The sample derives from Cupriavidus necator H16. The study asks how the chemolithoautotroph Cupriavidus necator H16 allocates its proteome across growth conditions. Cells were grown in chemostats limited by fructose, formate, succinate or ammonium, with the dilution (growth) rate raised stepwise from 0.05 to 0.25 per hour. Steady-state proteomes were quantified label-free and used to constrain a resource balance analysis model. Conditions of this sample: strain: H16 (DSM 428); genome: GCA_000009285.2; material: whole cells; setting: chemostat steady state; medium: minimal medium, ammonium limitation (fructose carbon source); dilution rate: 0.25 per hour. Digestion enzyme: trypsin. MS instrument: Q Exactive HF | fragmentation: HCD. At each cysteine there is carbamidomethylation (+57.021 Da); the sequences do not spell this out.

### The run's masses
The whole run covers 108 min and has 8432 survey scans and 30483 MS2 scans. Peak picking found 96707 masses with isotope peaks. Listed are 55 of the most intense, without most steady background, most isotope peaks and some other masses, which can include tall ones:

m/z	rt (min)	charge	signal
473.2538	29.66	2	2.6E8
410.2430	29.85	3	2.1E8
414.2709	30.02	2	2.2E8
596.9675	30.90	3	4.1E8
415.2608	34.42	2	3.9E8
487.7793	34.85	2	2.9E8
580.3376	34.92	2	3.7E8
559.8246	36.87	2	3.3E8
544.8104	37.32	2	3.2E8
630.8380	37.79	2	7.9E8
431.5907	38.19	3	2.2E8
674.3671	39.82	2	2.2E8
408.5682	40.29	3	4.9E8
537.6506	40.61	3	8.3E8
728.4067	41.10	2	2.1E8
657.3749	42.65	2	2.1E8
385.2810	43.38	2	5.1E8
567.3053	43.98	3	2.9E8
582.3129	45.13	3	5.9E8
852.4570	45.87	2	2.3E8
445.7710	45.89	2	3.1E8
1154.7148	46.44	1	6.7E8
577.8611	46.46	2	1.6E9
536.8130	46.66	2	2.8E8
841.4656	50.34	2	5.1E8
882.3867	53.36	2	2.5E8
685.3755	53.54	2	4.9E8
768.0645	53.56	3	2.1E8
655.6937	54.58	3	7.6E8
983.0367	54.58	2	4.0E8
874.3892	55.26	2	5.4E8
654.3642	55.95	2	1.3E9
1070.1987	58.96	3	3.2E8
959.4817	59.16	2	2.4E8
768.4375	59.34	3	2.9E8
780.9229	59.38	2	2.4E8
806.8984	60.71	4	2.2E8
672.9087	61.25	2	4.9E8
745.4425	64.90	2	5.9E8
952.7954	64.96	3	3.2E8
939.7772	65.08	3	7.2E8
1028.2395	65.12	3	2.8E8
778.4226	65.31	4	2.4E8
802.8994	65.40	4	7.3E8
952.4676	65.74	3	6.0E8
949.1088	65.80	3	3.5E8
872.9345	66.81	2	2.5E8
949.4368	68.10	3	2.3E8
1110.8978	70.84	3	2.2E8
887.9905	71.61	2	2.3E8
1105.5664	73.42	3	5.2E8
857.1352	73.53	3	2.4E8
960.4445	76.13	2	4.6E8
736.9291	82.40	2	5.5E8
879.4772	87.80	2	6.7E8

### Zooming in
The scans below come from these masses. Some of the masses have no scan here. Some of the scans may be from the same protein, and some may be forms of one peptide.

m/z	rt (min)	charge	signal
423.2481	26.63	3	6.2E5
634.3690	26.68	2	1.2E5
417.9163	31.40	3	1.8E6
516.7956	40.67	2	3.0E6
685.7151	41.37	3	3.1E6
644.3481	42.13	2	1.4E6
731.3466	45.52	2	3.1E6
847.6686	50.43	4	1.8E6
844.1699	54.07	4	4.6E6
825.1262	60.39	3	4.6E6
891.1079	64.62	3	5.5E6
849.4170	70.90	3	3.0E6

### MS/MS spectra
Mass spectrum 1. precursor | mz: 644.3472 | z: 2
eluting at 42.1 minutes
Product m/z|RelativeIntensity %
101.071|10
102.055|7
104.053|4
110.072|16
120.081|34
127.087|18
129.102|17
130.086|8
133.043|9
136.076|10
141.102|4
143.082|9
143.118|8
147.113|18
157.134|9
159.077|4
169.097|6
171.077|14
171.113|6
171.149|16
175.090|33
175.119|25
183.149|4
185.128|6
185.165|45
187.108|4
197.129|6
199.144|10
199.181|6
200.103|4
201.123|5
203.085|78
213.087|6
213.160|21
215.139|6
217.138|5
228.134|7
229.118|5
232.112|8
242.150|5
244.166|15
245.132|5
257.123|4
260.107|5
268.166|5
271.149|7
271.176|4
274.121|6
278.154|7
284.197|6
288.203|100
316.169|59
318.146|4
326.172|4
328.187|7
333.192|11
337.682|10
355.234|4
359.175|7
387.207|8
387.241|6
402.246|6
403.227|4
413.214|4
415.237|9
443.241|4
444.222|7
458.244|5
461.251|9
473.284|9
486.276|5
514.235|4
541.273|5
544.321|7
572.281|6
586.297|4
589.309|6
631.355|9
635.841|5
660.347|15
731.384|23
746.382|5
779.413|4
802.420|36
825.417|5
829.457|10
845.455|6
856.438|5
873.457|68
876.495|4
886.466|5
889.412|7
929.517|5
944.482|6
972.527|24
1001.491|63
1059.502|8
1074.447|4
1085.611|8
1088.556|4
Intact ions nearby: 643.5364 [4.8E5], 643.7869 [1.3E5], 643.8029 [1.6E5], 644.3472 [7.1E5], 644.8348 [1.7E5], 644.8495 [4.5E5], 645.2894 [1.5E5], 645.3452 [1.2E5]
Peaks accounted for: 101.071 (imm Q), 104.053 (imm M), 129.102 (y1-H2O), 130.086 (y1-NH3), 147.113 (y1), 175.090 (a2), 203.085 (b2), 242.150 (internal-VAA), 284.197 (internal-LVA), 316.169 (b3), 333.192 (y2), 355.234 (internal-LVAA), 387.241 (a4), 415.237 (b4), 443.241 (y3-H2O), 444.222 (y3-NH3), 461.251 (y3), 486.276 (b5), 572.281 (y4-NH3), 589.309 (y4), 660.347 (y5), 731.384 (y6), 802.420 (y7), 856.438 (y8-NH3), 873.457 (y8), 972.527 (y9), 1085.611 (y10)
Candidate: AMLVAAAAQQWK (secure)

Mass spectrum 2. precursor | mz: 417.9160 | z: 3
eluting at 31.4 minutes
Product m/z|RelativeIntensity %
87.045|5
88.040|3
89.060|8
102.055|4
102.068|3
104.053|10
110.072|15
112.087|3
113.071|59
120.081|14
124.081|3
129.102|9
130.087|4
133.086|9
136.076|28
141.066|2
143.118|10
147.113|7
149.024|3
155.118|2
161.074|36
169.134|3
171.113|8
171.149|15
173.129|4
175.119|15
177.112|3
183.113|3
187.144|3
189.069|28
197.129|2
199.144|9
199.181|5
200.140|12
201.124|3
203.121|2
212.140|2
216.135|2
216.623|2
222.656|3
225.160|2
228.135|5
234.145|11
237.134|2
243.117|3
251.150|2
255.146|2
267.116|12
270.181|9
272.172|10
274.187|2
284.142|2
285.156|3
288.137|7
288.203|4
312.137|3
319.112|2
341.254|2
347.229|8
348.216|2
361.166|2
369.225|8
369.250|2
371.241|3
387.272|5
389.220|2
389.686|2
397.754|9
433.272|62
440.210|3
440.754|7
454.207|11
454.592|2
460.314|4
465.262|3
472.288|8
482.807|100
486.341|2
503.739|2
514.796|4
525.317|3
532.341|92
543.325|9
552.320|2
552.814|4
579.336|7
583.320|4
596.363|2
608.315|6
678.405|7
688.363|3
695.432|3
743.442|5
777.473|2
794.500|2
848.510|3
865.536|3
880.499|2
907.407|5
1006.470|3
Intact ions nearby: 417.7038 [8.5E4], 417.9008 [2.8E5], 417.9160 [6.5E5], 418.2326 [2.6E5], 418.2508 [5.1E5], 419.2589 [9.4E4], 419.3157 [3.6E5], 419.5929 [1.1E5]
Peaks accounted for: 104.053 (imm M), 112.087 (imm R-NH3), 143.118 (internal-VA-CO), 161.074 (a2), 171.113 (internal-VA), 171.149 (internal-VV-CO), 175.119 (y1), 189.069 (b2), 199.144 (internal-VV), 255.146 (y2-NH3), 270.181 (internal-VVA), 272.172 (y2), 288.137 (b3), 348.216 (y6 2+), 369.225 (y3), 369.250 (internal-VVAV), 397.754 (y7 2+), 433.272 (y8 2+), 482.807 (y9 2+), 532.341 (y10 2+), 579.336 (y5-NH3), 596.363 (y5), 678.405 (y6-NH3), 695.432 (y6), 777.473 (y7-NH3), 794.500 (y7), 848.510 (y8-NH3), 865.536 (y8)
Candidate: GMVVAVVARPPR (secure)

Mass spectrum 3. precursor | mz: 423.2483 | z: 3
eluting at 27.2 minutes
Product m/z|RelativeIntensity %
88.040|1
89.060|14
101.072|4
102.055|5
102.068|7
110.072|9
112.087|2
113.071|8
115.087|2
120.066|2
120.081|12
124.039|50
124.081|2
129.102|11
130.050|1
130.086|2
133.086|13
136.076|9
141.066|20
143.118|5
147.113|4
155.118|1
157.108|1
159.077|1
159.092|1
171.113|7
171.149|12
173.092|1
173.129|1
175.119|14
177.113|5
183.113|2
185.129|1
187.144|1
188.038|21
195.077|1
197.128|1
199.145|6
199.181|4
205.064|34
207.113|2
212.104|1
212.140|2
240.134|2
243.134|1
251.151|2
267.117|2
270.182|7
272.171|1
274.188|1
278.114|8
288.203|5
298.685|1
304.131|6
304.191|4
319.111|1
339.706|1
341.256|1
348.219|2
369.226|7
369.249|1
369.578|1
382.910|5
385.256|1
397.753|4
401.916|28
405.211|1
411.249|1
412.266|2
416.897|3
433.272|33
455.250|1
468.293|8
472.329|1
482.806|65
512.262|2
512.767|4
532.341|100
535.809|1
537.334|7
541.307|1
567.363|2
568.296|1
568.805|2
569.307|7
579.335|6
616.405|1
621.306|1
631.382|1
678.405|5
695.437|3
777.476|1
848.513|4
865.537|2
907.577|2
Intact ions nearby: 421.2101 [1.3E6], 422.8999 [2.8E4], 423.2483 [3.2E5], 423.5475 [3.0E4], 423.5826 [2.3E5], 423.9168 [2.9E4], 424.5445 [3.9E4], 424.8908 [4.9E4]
Against scan 2, the neutral mass is about 16.00 Da heavier. Shared peaks include that scan's y3, y6, y6 2+, y7 2+, y8, y8 2+, y9 2+ and y10 2+. Shifted by that mass: scan 2's b2 to 205.064, b3 to 304.131.
Peaks accounted for: 112.087 (imm R-NH3), 141.066 (b2-CH4SO), 143.118 (internal-VA-CO), 157.108 (y1-H2O), 171.113 (internal-VA), 171.149 (internal-VV-CO), 175.119 (y1), 199.145 (internal-VV), 205.064 (b2), 240.134 (b3-CH4SO), 270.182 (internal-VVA), 272.171 (y2), 298.685 (y5 2+), 304.131 (b3), 339.706 (y6-NH3 2+), 348.219 (y6 2+), 369.226 (y3), 369.249 (internal-VVAV), 397.753 (y7 2+), 401.916 (precursor-CH4SO 3+), 433.272 (y8 2+), 482.806 (y9 2+), 532.341 (y10 2+), 579.335 (y5-NH3), 678.405 (y6-NH3), 695.437 (y6), 777.476 (y7-NH3), 848.513 (y8-NH3), 865.537 (y8)
Candidate: GM(+15.99)VVAVVARPPR (secure)

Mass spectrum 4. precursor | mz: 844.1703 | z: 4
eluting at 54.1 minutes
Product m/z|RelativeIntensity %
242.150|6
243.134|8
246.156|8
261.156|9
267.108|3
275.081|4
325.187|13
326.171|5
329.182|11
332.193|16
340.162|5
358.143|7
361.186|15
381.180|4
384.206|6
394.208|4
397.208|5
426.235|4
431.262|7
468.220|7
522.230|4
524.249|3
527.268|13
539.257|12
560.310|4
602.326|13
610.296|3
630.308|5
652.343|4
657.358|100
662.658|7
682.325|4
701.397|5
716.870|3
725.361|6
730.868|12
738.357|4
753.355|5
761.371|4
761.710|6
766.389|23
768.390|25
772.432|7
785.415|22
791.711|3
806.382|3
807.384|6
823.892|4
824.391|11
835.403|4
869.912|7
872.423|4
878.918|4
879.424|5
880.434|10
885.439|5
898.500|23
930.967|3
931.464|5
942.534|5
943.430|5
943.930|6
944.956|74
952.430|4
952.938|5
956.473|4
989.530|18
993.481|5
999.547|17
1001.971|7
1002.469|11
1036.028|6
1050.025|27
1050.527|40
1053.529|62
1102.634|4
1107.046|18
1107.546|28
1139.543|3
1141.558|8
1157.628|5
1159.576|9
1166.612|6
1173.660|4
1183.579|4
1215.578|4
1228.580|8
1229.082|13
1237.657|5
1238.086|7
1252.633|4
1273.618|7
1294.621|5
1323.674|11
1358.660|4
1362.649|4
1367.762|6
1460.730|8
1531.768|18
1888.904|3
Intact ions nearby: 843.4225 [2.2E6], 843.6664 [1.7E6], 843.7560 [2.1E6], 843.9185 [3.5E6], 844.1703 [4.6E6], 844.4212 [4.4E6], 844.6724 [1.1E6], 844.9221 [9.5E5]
Peaks accounted for: 242.150 (internal-LQ), 243.134 (b2), 261.156 (y3), 275.081 (internal-NC), 325.187 (internal-PLN), 326.171 (internal-PEV), 329.182 (y7 2+), 332.193 (y4), 358.143 (internal-PME), 384.206 (y8-H2O 2+), 397.208 (internal-PEVA), 431.262 (y5), 630.308 (b16 3+), 657.358 (y7), 662.658 (b17 3+), 682.325 (internal-PMEPLN), 730.868 (b12 2+), 766.389 (b13 2+), 768.390 (y8-NH3), 785.415 (y8), 791.711 (b20 3+), 872.423 (y16 2+), 880.434 (b15 2+), 898.500 (y9), 944.956 (b16 2+), 956.473 (y18 2+), 993.481 (b17 2+), 999.547 (y10), 1050.025 (b18 2+), 1050.527 (b18 2+ isotope), 1107.046 (b19 2+), 1107.546 (b19 2+ isotope), 1139.543 (b9), 1141.558 (y11-H2O), 1159.576 (y11), 1228.580 (b21-H2O 2+), 1229.082 (b21-NH3 2+), 1252.633 (b10), 1273.618 (y12), 1323.674 (b11), 1460.730 (b12), 1531.768 (b13), 1888.904 (b16)
Candidate: IEADFRFPYLAHAPMEPLNCTLQPEVAGGK isolated at M+2 (secure)

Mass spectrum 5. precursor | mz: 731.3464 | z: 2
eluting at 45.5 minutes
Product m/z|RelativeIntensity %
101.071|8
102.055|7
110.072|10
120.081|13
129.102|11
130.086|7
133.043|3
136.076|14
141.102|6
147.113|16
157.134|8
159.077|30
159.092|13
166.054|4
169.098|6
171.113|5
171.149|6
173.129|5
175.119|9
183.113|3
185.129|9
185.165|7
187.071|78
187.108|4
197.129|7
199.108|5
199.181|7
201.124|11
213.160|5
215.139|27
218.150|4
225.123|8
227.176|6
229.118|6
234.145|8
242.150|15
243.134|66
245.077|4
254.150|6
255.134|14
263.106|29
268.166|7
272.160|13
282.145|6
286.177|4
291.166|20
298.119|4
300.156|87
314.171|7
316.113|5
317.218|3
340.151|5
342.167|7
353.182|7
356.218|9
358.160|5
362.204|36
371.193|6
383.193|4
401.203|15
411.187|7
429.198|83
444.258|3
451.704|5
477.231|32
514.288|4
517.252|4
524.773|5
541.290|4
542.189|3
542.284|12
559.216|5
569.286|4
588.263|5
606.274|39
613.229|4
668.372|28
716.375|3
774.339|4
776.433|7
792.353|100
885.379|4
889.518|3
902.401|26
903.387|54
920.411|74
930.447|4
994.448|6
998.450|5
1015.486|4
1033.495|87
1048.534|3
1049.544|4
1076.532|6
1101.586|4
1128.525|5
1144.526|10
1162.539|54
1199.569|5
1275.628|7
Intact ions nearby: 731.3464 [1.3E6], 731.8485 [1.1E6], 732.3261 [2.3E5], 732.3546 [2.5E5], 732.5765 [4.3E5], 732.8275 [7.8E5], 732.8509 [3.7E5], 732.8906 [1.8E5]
Peaks accounted for: 101.071 (imm Q), 102.055 (imm E), 129.102 (y1-H2O), 130.086 (y1-NH3), 147.113 (y1), 157.134 (internal-AL-CO), 159.077 (a2), 159.092 (imm W), 185.129 (internal-AL), 187.071 (b2), 215.139 (internal-LE-CO), 225.123 (internal-LE-H2O), 234.145 (y2), 242.150 (internal-IQ), 243.134 (internal-LE), 245.077 (internal-ED), 272.160 (a3), 282.145 (b3-H2O), 291.166 (y3), 300.156 (b3), 314.171 (internal-ALE), 316.113 (internal-EDA), 353.182 (internal-EIQ-H2O), 356.218 (internal-LEI), 362.204 (y4), 371.193 (internal-EIQ), 401.203 (a4), 411.187 (b4-H2O), 429.198 (b4), 451.704 (y8-H2O 2+), 477.231 (y5), 514.288 (a5), 517.252 (y9 2+), 542.284 (b5), 559.216 (internal-QWED), 588.263 (y6-H2O), 606.274 (y6), 774.339 (y7-H2O), 792.353 (y7), 902.401 (y8-H2O), 903.387 (y8-NH3), 920.411 (y8), 1015.486 (y9-H2O), 1033.495 (y9), 1144.526 (y10-H2O), 1162.539 (y10), 1275.628 (y11)
Candidate: DALEIQWEDAGSK (secure)

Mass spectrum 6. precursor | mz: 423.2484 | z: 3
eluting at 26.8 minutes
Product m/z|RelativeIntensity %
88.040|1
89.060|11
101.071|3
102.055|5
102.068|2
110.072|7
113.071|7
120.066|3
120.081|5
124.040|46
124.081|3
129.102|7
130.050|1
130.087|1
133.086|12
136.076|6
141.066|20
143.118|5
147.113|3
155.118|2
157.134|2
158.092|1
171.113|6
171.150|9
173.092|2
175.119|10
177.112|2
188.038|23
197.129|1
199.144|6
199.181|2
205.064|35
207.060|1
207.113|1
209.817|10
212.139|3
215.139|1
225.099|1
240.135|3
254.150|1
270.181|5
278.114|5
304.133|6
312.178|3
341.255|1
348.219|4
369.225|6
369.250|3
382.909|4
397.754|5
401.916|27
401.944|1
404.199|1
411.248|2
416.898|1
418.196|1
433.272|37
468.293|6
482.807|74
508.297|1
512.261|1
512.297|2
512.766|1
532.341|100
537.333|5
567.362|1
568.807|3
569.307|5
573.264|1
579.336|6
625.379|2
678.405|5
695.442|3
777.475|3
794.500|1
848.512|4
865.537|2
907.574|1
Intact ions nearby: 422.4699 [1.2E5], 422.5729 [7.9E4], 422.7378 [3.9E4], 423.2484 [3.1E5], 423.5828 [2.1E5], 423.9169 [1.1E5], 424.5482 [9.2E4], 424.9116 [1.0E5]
The same precursor as scan 3 and at about the same time. Shared peaks include scan 3's y1, y3, y6 2+, y7 2+, y8, y8 2+, y9 2+ and y10 2+.
Peaks accounted for: 141.066 (b2-CH4SO), 143.118 (internal-VA-CO), 158.092 (y1-NH3), 171.113 (internal-VA), 171.150 (internal-VV-CO), 175.119 (y1), 199.144 (internal-VV), 205.064 (b2), 240.135 (b3-CH4SO), 270.181 (internal-VVA), 304.133 (b3), 348.219 (y6 2+), 369.225 (y3), 369.250 (internal-VVAV), 397.754 (y7 2+), 401.916 (precursor-CH4SO 3+), 433.272 (y8 2+), 482.807 (y9 2+), 508.297 (y4-NH3), 532.341 (y10 2+), 579.336 (y5-NH3), 678.405 (y6-NH3), 777.475 (y7-NH3), 794.500 (y7), 848.512 (y8-NH3), 865.537 (y8)
Candidate: GM(+15.99)VVAVVARPPR (secure)

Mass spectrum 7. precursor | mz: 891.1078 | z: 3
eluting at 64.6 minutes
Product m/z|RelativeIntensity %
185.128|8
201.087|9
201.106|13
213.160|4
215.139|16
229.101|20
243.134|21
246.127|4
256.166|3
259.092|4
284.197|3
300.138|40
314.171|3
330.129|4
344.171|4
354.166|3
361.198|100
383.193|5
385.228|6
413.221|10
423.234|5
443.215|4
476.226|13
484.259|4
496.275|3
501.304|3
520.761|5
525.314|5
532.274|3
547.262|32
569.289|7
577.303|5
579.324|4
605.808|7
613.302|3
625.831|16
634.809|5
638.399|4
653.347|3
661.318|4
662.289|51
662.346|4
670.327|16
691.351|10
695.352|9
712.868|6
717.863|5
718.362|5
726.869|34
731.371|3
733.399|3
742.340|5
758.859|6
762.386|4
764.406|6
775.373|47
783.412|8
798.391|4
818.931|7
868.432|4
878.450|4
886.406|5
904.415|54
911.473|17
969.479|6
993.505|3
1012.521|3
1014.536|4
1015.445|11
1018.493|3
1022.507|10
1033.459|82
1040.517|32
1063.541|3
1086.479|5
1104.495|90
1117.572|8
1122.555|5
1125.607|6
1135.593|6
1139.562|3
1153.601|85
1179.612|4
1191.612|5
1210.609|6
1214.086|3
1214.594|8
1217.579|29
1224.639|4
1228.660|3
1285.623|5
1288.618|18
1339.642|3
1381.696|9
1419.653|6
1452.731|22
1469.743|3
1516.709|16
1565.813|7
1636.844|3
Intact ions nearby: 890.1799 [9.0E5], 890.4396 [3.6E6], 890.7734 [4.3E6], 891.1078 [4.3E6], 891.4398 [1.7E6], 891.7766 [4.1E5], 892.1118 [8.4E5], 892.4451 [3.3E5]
Peaks accounted for: 185.128 (internal-AL), 201.087 (internal-AE), 201.106 (internal-PM-CO), 215.139 (a2), 229.101 (internal-PM), 243.134 (b2), 256.166 (internal-ALA), 259.092 (internal-EE), 300.138 (internal-PMA), 314.171 (internal-LAE), 330.129 (internal-AEE), 344.171 (y2-NH3), 361.198 (y2), 413.221 (internal-ALPM), 423.234 (internal-HTAL), 443.215 (internal-LAEE), 476.226 (y3), 484.259 (internal-PMALA), 520.761 (b10 2+), 547.262 (y4), 577.303 (b11 2+), 613.302 (internal-PMALAE), 625.831 (b12 2+), 662.289 (y5), 691.351 (b13 2+), 717.863 (b14-H2O 2+), 718.362 (b14-NH3 2+), 726.869 (b14 2+), 731.371 (b7), 758.859 (y13 2+), 775.373 (y6), 783.412 (b15 2+), 818.931 (b16 2+), 868.432 (b8), 886.406 (y7-H2O), 904.415 (y7), 969.479 (b9), 1012.521 (a10), 1015.445 (y8-H2O), 1022.507 (b10-H2O), 1033.459 (y8), 1040.517 (b10), 1086.479 (y9-H2O), 1104.495 (y9), 1125.607 (a11), 1135.593 (b11-H2O), 1153.601 (b11), 1214.086 (y22 2+), 1214.594 (y22 2+ isotope), 1217.579 (y10), 1288.618 (y11), 1381.696 (b13), 1419.653 (y12), 1452.731 (b14), 1516.709 (y13), 1565.813 (b15), 1636.844 (b16)
Candidate: LEFGQGVHTALPMALAEELDADWR isolated at M+2 (secure)

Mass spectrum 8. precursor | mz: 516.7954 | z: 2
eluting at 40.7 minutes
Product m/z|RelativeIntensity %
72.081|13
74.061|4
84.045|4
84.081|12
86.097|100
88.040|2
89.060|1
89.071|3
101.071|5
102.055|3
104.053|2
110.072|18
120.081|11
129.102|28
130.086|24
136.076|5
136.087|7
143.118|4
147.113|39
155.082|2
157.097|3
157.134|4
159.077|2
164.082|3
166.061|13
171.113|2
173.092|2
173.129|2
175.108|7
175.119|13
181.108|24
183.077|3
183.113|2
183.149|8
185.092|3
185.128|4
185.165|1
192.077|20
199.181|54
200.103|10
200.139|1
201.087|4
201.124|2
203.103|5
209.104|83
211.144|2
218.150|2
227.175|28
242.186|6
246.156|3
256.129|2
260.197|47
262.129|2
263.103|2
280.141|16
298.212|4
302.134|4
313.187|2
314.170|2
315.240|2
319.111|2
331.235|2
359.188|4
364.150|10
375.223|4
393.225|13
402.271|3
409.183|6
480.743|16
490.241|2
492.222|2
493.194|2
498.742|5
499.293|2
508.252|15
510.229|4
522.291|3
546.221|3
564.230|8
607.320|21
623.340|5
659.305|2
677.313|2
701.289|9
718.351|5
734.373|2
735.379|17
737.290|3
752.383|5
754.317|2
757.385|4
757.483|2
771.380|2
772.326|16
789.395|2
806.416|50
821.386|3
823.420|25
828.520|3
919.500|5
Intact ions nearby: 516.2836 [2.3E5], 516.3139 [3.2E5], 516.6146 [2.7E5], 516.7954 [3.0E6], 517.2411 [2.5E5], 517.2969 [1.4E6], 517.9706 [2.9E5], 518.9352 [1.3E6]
Peaks accounted for: 72.081 (imm V), 84.045 (imm Q-NH3), 86.097 (imm L/I), 88.040 (imm D), 101.071 (imm Q), 120.081 (imm F), 175.119 (y1), 199.181 (a2), 227.175 (b2), 246.156 (y2), 298.212 (b3), 313.187 (internal-LAQ), 359.188 (y6-H2O 2+), 393.225 (y3), 490.241 (y4-H2O), 508.252 (y4), 607.320 (y5), 623.340 (b6-NH3), 718.351 (y6-NH3), 735.379 (y6), 789.395 (y7-NH3), 806.416 (y7), 919.500 (y8)
Candidate: LLAQVDFAR (secure)
Probable second peptide in the scan: TTAELIALAK/2 at m/z 515.81, with 147.113 (y1), 203.103 (b2), 218.150 (y2), 331.235 (y3), 402.271 (y4), 757.483 (y7), 828.520 (y8)

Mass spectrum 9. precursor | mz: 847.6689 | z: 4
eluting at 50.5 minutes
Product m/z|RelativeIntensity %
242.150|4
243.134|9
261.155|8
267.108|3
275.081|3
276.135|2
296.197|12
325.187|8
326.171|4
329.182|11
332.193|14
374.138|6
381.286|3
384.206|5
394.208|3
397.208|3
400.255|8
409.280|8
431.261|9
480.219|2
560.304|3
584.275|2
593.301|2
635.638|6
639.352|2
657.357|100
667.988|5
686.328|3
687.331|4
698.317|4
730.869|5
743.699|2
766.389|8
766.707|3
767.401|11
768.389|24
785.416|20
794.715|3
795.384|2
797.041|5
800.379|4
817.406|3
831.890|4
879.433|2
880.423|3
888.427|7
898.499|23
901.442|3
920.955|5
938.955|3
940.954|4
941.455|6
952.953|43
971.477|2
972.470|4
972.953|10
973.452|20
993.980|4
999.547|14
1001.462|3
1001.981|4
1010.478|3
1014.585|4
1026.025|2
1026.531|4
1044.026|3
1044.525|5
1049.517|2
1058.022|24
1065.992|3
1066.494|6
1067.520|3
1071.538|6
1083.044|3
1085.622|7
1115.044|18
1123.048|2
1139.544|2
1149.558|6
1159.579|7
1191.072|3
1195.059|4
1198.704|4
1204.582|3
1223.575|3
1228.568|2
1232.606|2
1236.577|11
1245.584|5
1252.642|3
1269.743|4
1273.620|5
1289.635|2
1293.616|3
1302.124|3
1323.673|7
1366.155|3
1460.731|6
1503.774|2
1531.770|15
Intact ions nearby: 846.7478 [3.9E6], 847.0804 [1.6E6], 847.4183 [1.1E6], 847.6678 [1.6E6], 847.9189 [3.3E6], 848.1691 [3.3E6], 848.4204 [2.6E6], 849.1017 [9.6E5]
Peaks accounted for: 242.150 (internal-LQ), 243.134 (b2), 261.155 (y3), 275.081 (internal-NC), 325.187 (internal-PLN), 326.171 (internal-PEV), 329.182 (y7 2+), 332.193 (y4), 374.138 (internal-PM(+15.99)E), 384.206 (y8-H2O 2+), 397.208 (internal-PEVA), 431.261 (y5), 560.304 (y6), 584.275 (internal-PM(+15.99)EPL), 635.638 (b16 3+), 639.352 (y7-H2O), 657.357 (y7), 667.988 (b17 3+), 698.317 (internal-PM(+15.99)EPLN), 730.869 (b12 2+), 743.699 (b19 3+), 766.389 (b13 2+), 767.401 (y8-H2O), 768.389 (y8-NH3), 785.416 (y8), 797.041 (b20 3+), 879.433 (b7), 880.423 (y16 2+), 888.427 (b15 2+), 898.499 (y9), 952.953 (b16 2+), 999.547 (y10), 1049.517 (b18-NH3 2+), 1058.022 (b18 2+), 1115.044 (b19 2+), 1139.544 (b9), 1159.579 (y11), 1195.059 (b20 2+), 1236.577 (b21-H2O 2+), 1245.584 (b21 2+), 1252.642 (b10), 1273.620 (y12), 1293.616 (b22-NH3 2+), 1302.124 (b22 2+), 1323.673 (b11), 1366.155 (b23 2+), 1460.731 (b12), 1503.774 (a13), 1531.770 (b13)
Candidate: IEADFRFPYLAHAPM(+15.99)EPLNCTLQPEVAGGK (secure)
Probable second peptide in the scan: GSGPGAAIAAELTTVPVGK/2 at m/z 848.47, with 400.255 (y4), 1014.585 (y10), 1085.622 (y11), 1198.704 (y12), 1269.743 (y13)

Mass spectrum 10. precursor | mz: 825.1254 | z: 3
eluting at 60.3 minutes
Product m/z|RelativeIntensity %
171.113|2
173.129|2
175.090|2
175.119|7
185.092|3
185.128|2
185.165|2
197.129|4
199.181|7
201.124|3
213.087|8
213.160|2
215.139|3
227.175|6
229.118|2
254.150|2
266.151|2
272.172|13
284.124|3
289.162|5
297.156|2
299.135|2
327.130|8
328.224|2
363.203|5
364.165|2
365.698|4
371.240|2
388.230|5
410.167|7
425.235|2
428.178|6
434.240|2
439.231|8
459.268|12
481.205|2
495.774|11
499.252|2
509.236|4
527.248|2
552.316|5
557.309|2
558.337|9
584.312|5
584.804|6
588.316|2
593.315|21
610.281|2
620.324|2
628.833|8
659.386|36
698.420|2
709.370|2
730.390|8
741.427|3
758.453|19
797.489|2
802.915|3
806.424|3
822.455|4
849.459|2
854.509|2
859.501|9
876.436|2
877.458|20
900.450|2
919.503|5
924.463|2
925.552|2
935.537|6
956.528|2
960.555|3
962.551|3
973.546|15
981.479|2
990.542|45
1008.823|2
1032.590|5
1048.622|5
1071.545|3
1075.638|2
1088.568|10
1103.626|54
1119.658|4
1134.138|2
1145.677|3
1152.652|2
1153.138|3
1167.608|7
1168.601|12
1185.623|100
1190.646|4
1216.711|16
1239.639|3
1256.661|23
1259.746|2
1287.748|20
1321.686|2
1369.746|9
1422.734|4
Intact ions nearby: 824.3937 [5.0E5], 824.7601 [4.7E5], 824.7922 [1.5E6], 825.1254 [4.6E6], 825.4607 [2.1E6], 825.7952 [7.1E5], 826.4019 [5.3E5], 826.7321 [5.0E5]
Peaks accounted for: 171.113 (internal-VA), 173.129 (internal-TV-CO), 175.119 (y1), 185.092 (internal-PD-CO), 185.128 (internal-IA), 199.181 (internal-LI-CO), 201.124 (internal-TV), 213.087 (internal-PD), 227.175 (internal-LI), 266.151 (b3), 284.124 (internal-APD), 289.162 (y2), 297.156 (internal-APQ), 327.130 (internal-PDN), 363.203 (b4), 388.230 (y3), 428.178 (internal-PDNT), 434.240 (b5), 459.268 (y4), 527.248 (internal-PDNTV), 557.309 (internal-PQAFL), 558.337 (y5), 584.312 (y11-H2O 2+), 584.804 (y11-NH3 2+), 588.316 (internal-PPPAPQ), 593.315 (y11 2+), 620.324 (y12-NH3 2+), 628.833 (y12 2+), 659.386 (y6), 730.390 (b8), 741.427 (y7-NH3), 758.453 (y7), 849.459 (a9), 859.501 (y8), 877.458 (b9), 962.551 (a10), 973.546 (y9), 990.542 (b10), 1071.545 (y10-NH3), 1075.638 (a11), 1088.568 (y10), 1103.626 (b11), 1167.608 (y11-H2O), 1168.601 (y11-NH3), 1185.623 (y11), 1216.711 (b12), 1239.639 (y12-NH3), 1256.661 (y12), 1259.746 (a13), 1287.748 (b13), 1369.746 (y13)
Candidate: APPPAPQAFLIIAPDNTVTVAVNR isolated at M+1 (probable); APPAPPQAFLIIAPDNTVTVAVNR isolated at M+1 (outside chance)
The evidence is split between these peptides.

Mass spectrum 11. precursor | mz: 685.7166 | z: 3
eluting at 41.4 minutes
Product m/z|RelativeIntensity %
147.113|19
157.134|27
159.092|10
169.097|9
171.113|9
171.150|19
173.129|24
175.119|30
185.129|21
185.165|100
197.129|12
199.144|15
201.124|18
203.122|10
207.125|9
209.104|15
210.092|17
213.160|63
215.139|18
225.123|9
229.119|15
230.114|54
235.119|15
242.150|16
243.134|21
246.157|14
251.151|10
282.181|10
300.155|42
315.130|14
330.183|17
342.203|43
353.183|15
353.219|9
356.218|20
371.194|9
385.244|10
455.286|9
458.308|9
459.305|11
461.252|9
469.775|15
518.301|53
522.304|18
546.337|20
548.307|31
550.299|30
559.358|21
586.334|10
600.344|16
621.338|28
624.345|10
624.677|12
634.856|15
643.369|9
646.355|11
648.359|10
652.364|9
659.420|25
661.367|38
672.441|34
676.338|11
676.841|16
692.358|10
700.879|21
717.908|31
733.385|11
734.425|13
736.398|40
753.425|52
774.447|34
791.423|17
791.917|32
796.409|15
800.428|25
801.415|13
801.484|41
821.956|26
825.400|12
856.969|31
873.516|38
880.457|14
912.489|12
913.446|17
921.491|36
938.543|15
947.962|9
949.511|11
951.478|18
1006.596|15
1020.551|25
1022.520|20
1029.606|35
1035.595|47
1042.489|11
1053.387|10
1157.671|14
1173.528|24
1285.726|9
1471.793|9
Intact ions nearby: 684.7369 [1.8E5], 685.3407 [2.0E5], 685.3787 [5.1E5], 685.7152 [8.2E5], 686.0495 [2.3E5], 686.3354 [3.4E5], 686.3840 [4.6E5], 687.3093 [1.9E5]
Peaks accounted for: 157.134 (a2), 175.119 (y1), 185.129 (b2), 230.114 (internal-TGA), 242.150 (internal-AIG), 300.155 (b3), 385.244 (internal-TLAV), 458.308 (y4), 469.775 (y8 2+), 518.301 (y9 2+), 522.304 (a5), 550.299 (b5), 559.358 (y5), 621.338 (b6), 624.345 (y12-NH3 2+), 652.364 (y13-H2O 2+), 661.367 (y13 2+), 672.441 (y6), 692.358 (b14 2+), 717.908 (y14 2+), 734.425 (b7), 753.425 (y15 2+), 801.484 (y7), 821.956 (y16 2+), 938.543 (y8), 949.511 (b10), 1020.551 (b11), 1035.595 (y9)
Candidate: LADLHAIGTGAPHELTLAVR (secure)
Probable second peptide in the scan: LVELQADQQGVVDLSGVRK/3 at m/z 685.38, with 147.113 (y1), 213.160 (b2), 342.203 (b3), 455.286 (b4), 459.305 (y4), 546.337 (y5), 659.420 (y6), 774.447 (y7), 873.516 (y8), 1029.606 (y10), 1157.671 (y11), 1285.726 (y12), 1471.793 (y14)

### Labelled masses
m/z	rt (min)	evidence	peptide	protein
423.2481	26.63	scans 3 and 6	GM(+15.99)VVAVVARPPR	coxL2
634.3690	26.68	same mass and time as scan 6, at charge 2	GM(+15.99)VVAVVARPPR	coxL2
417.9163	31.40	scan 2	GMVVAVVARPPR	coxL2
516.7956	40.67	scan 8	LLAQVDFAR	mccF
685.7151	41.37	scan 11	LADLHAIGTGAPHELTLAVR	mccF
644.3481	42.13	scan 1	AMLVAAAAQQWK	coxL2
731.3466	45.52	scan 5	DALEIQWEDAGSK	coxL2
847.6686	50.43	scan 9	IEADFRFPYLAHAPM(+15.99)EPLNCTLQPEVAGGK	coxL2
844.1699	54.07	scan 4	IEADFRFPYLAHAPMEPLNCTLQPEVAGGK isolated at M+2	coxL2
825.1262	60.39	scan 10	APPPAPQAFLIIAPDNTVTVAVNR isolated at M+1	coxL2
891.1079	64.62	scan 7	LEFGQGVHTALPMALAEELDADWR isolated at M+2	coxL2
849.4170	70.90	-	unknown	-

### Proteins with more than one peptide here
- Scans 1, 2, 3, 4, 5, 6, 7, 9 and 10: 6 peptides of Aerobic-type carbon monoxide dehydrogenase homolog, large subunit (coxL2, Q0KDS2). These scans cover residues 63-110, 155-166, 242-253, 302-314 and 353-382 of its 752 residues.
- Scans 8 and 11: 2 peptides of Muramoyltetrapeptide carboxypeptidase (mccF, Q0KAE8). These scans cover residues 63-82 and 90-98 of its 319 residues.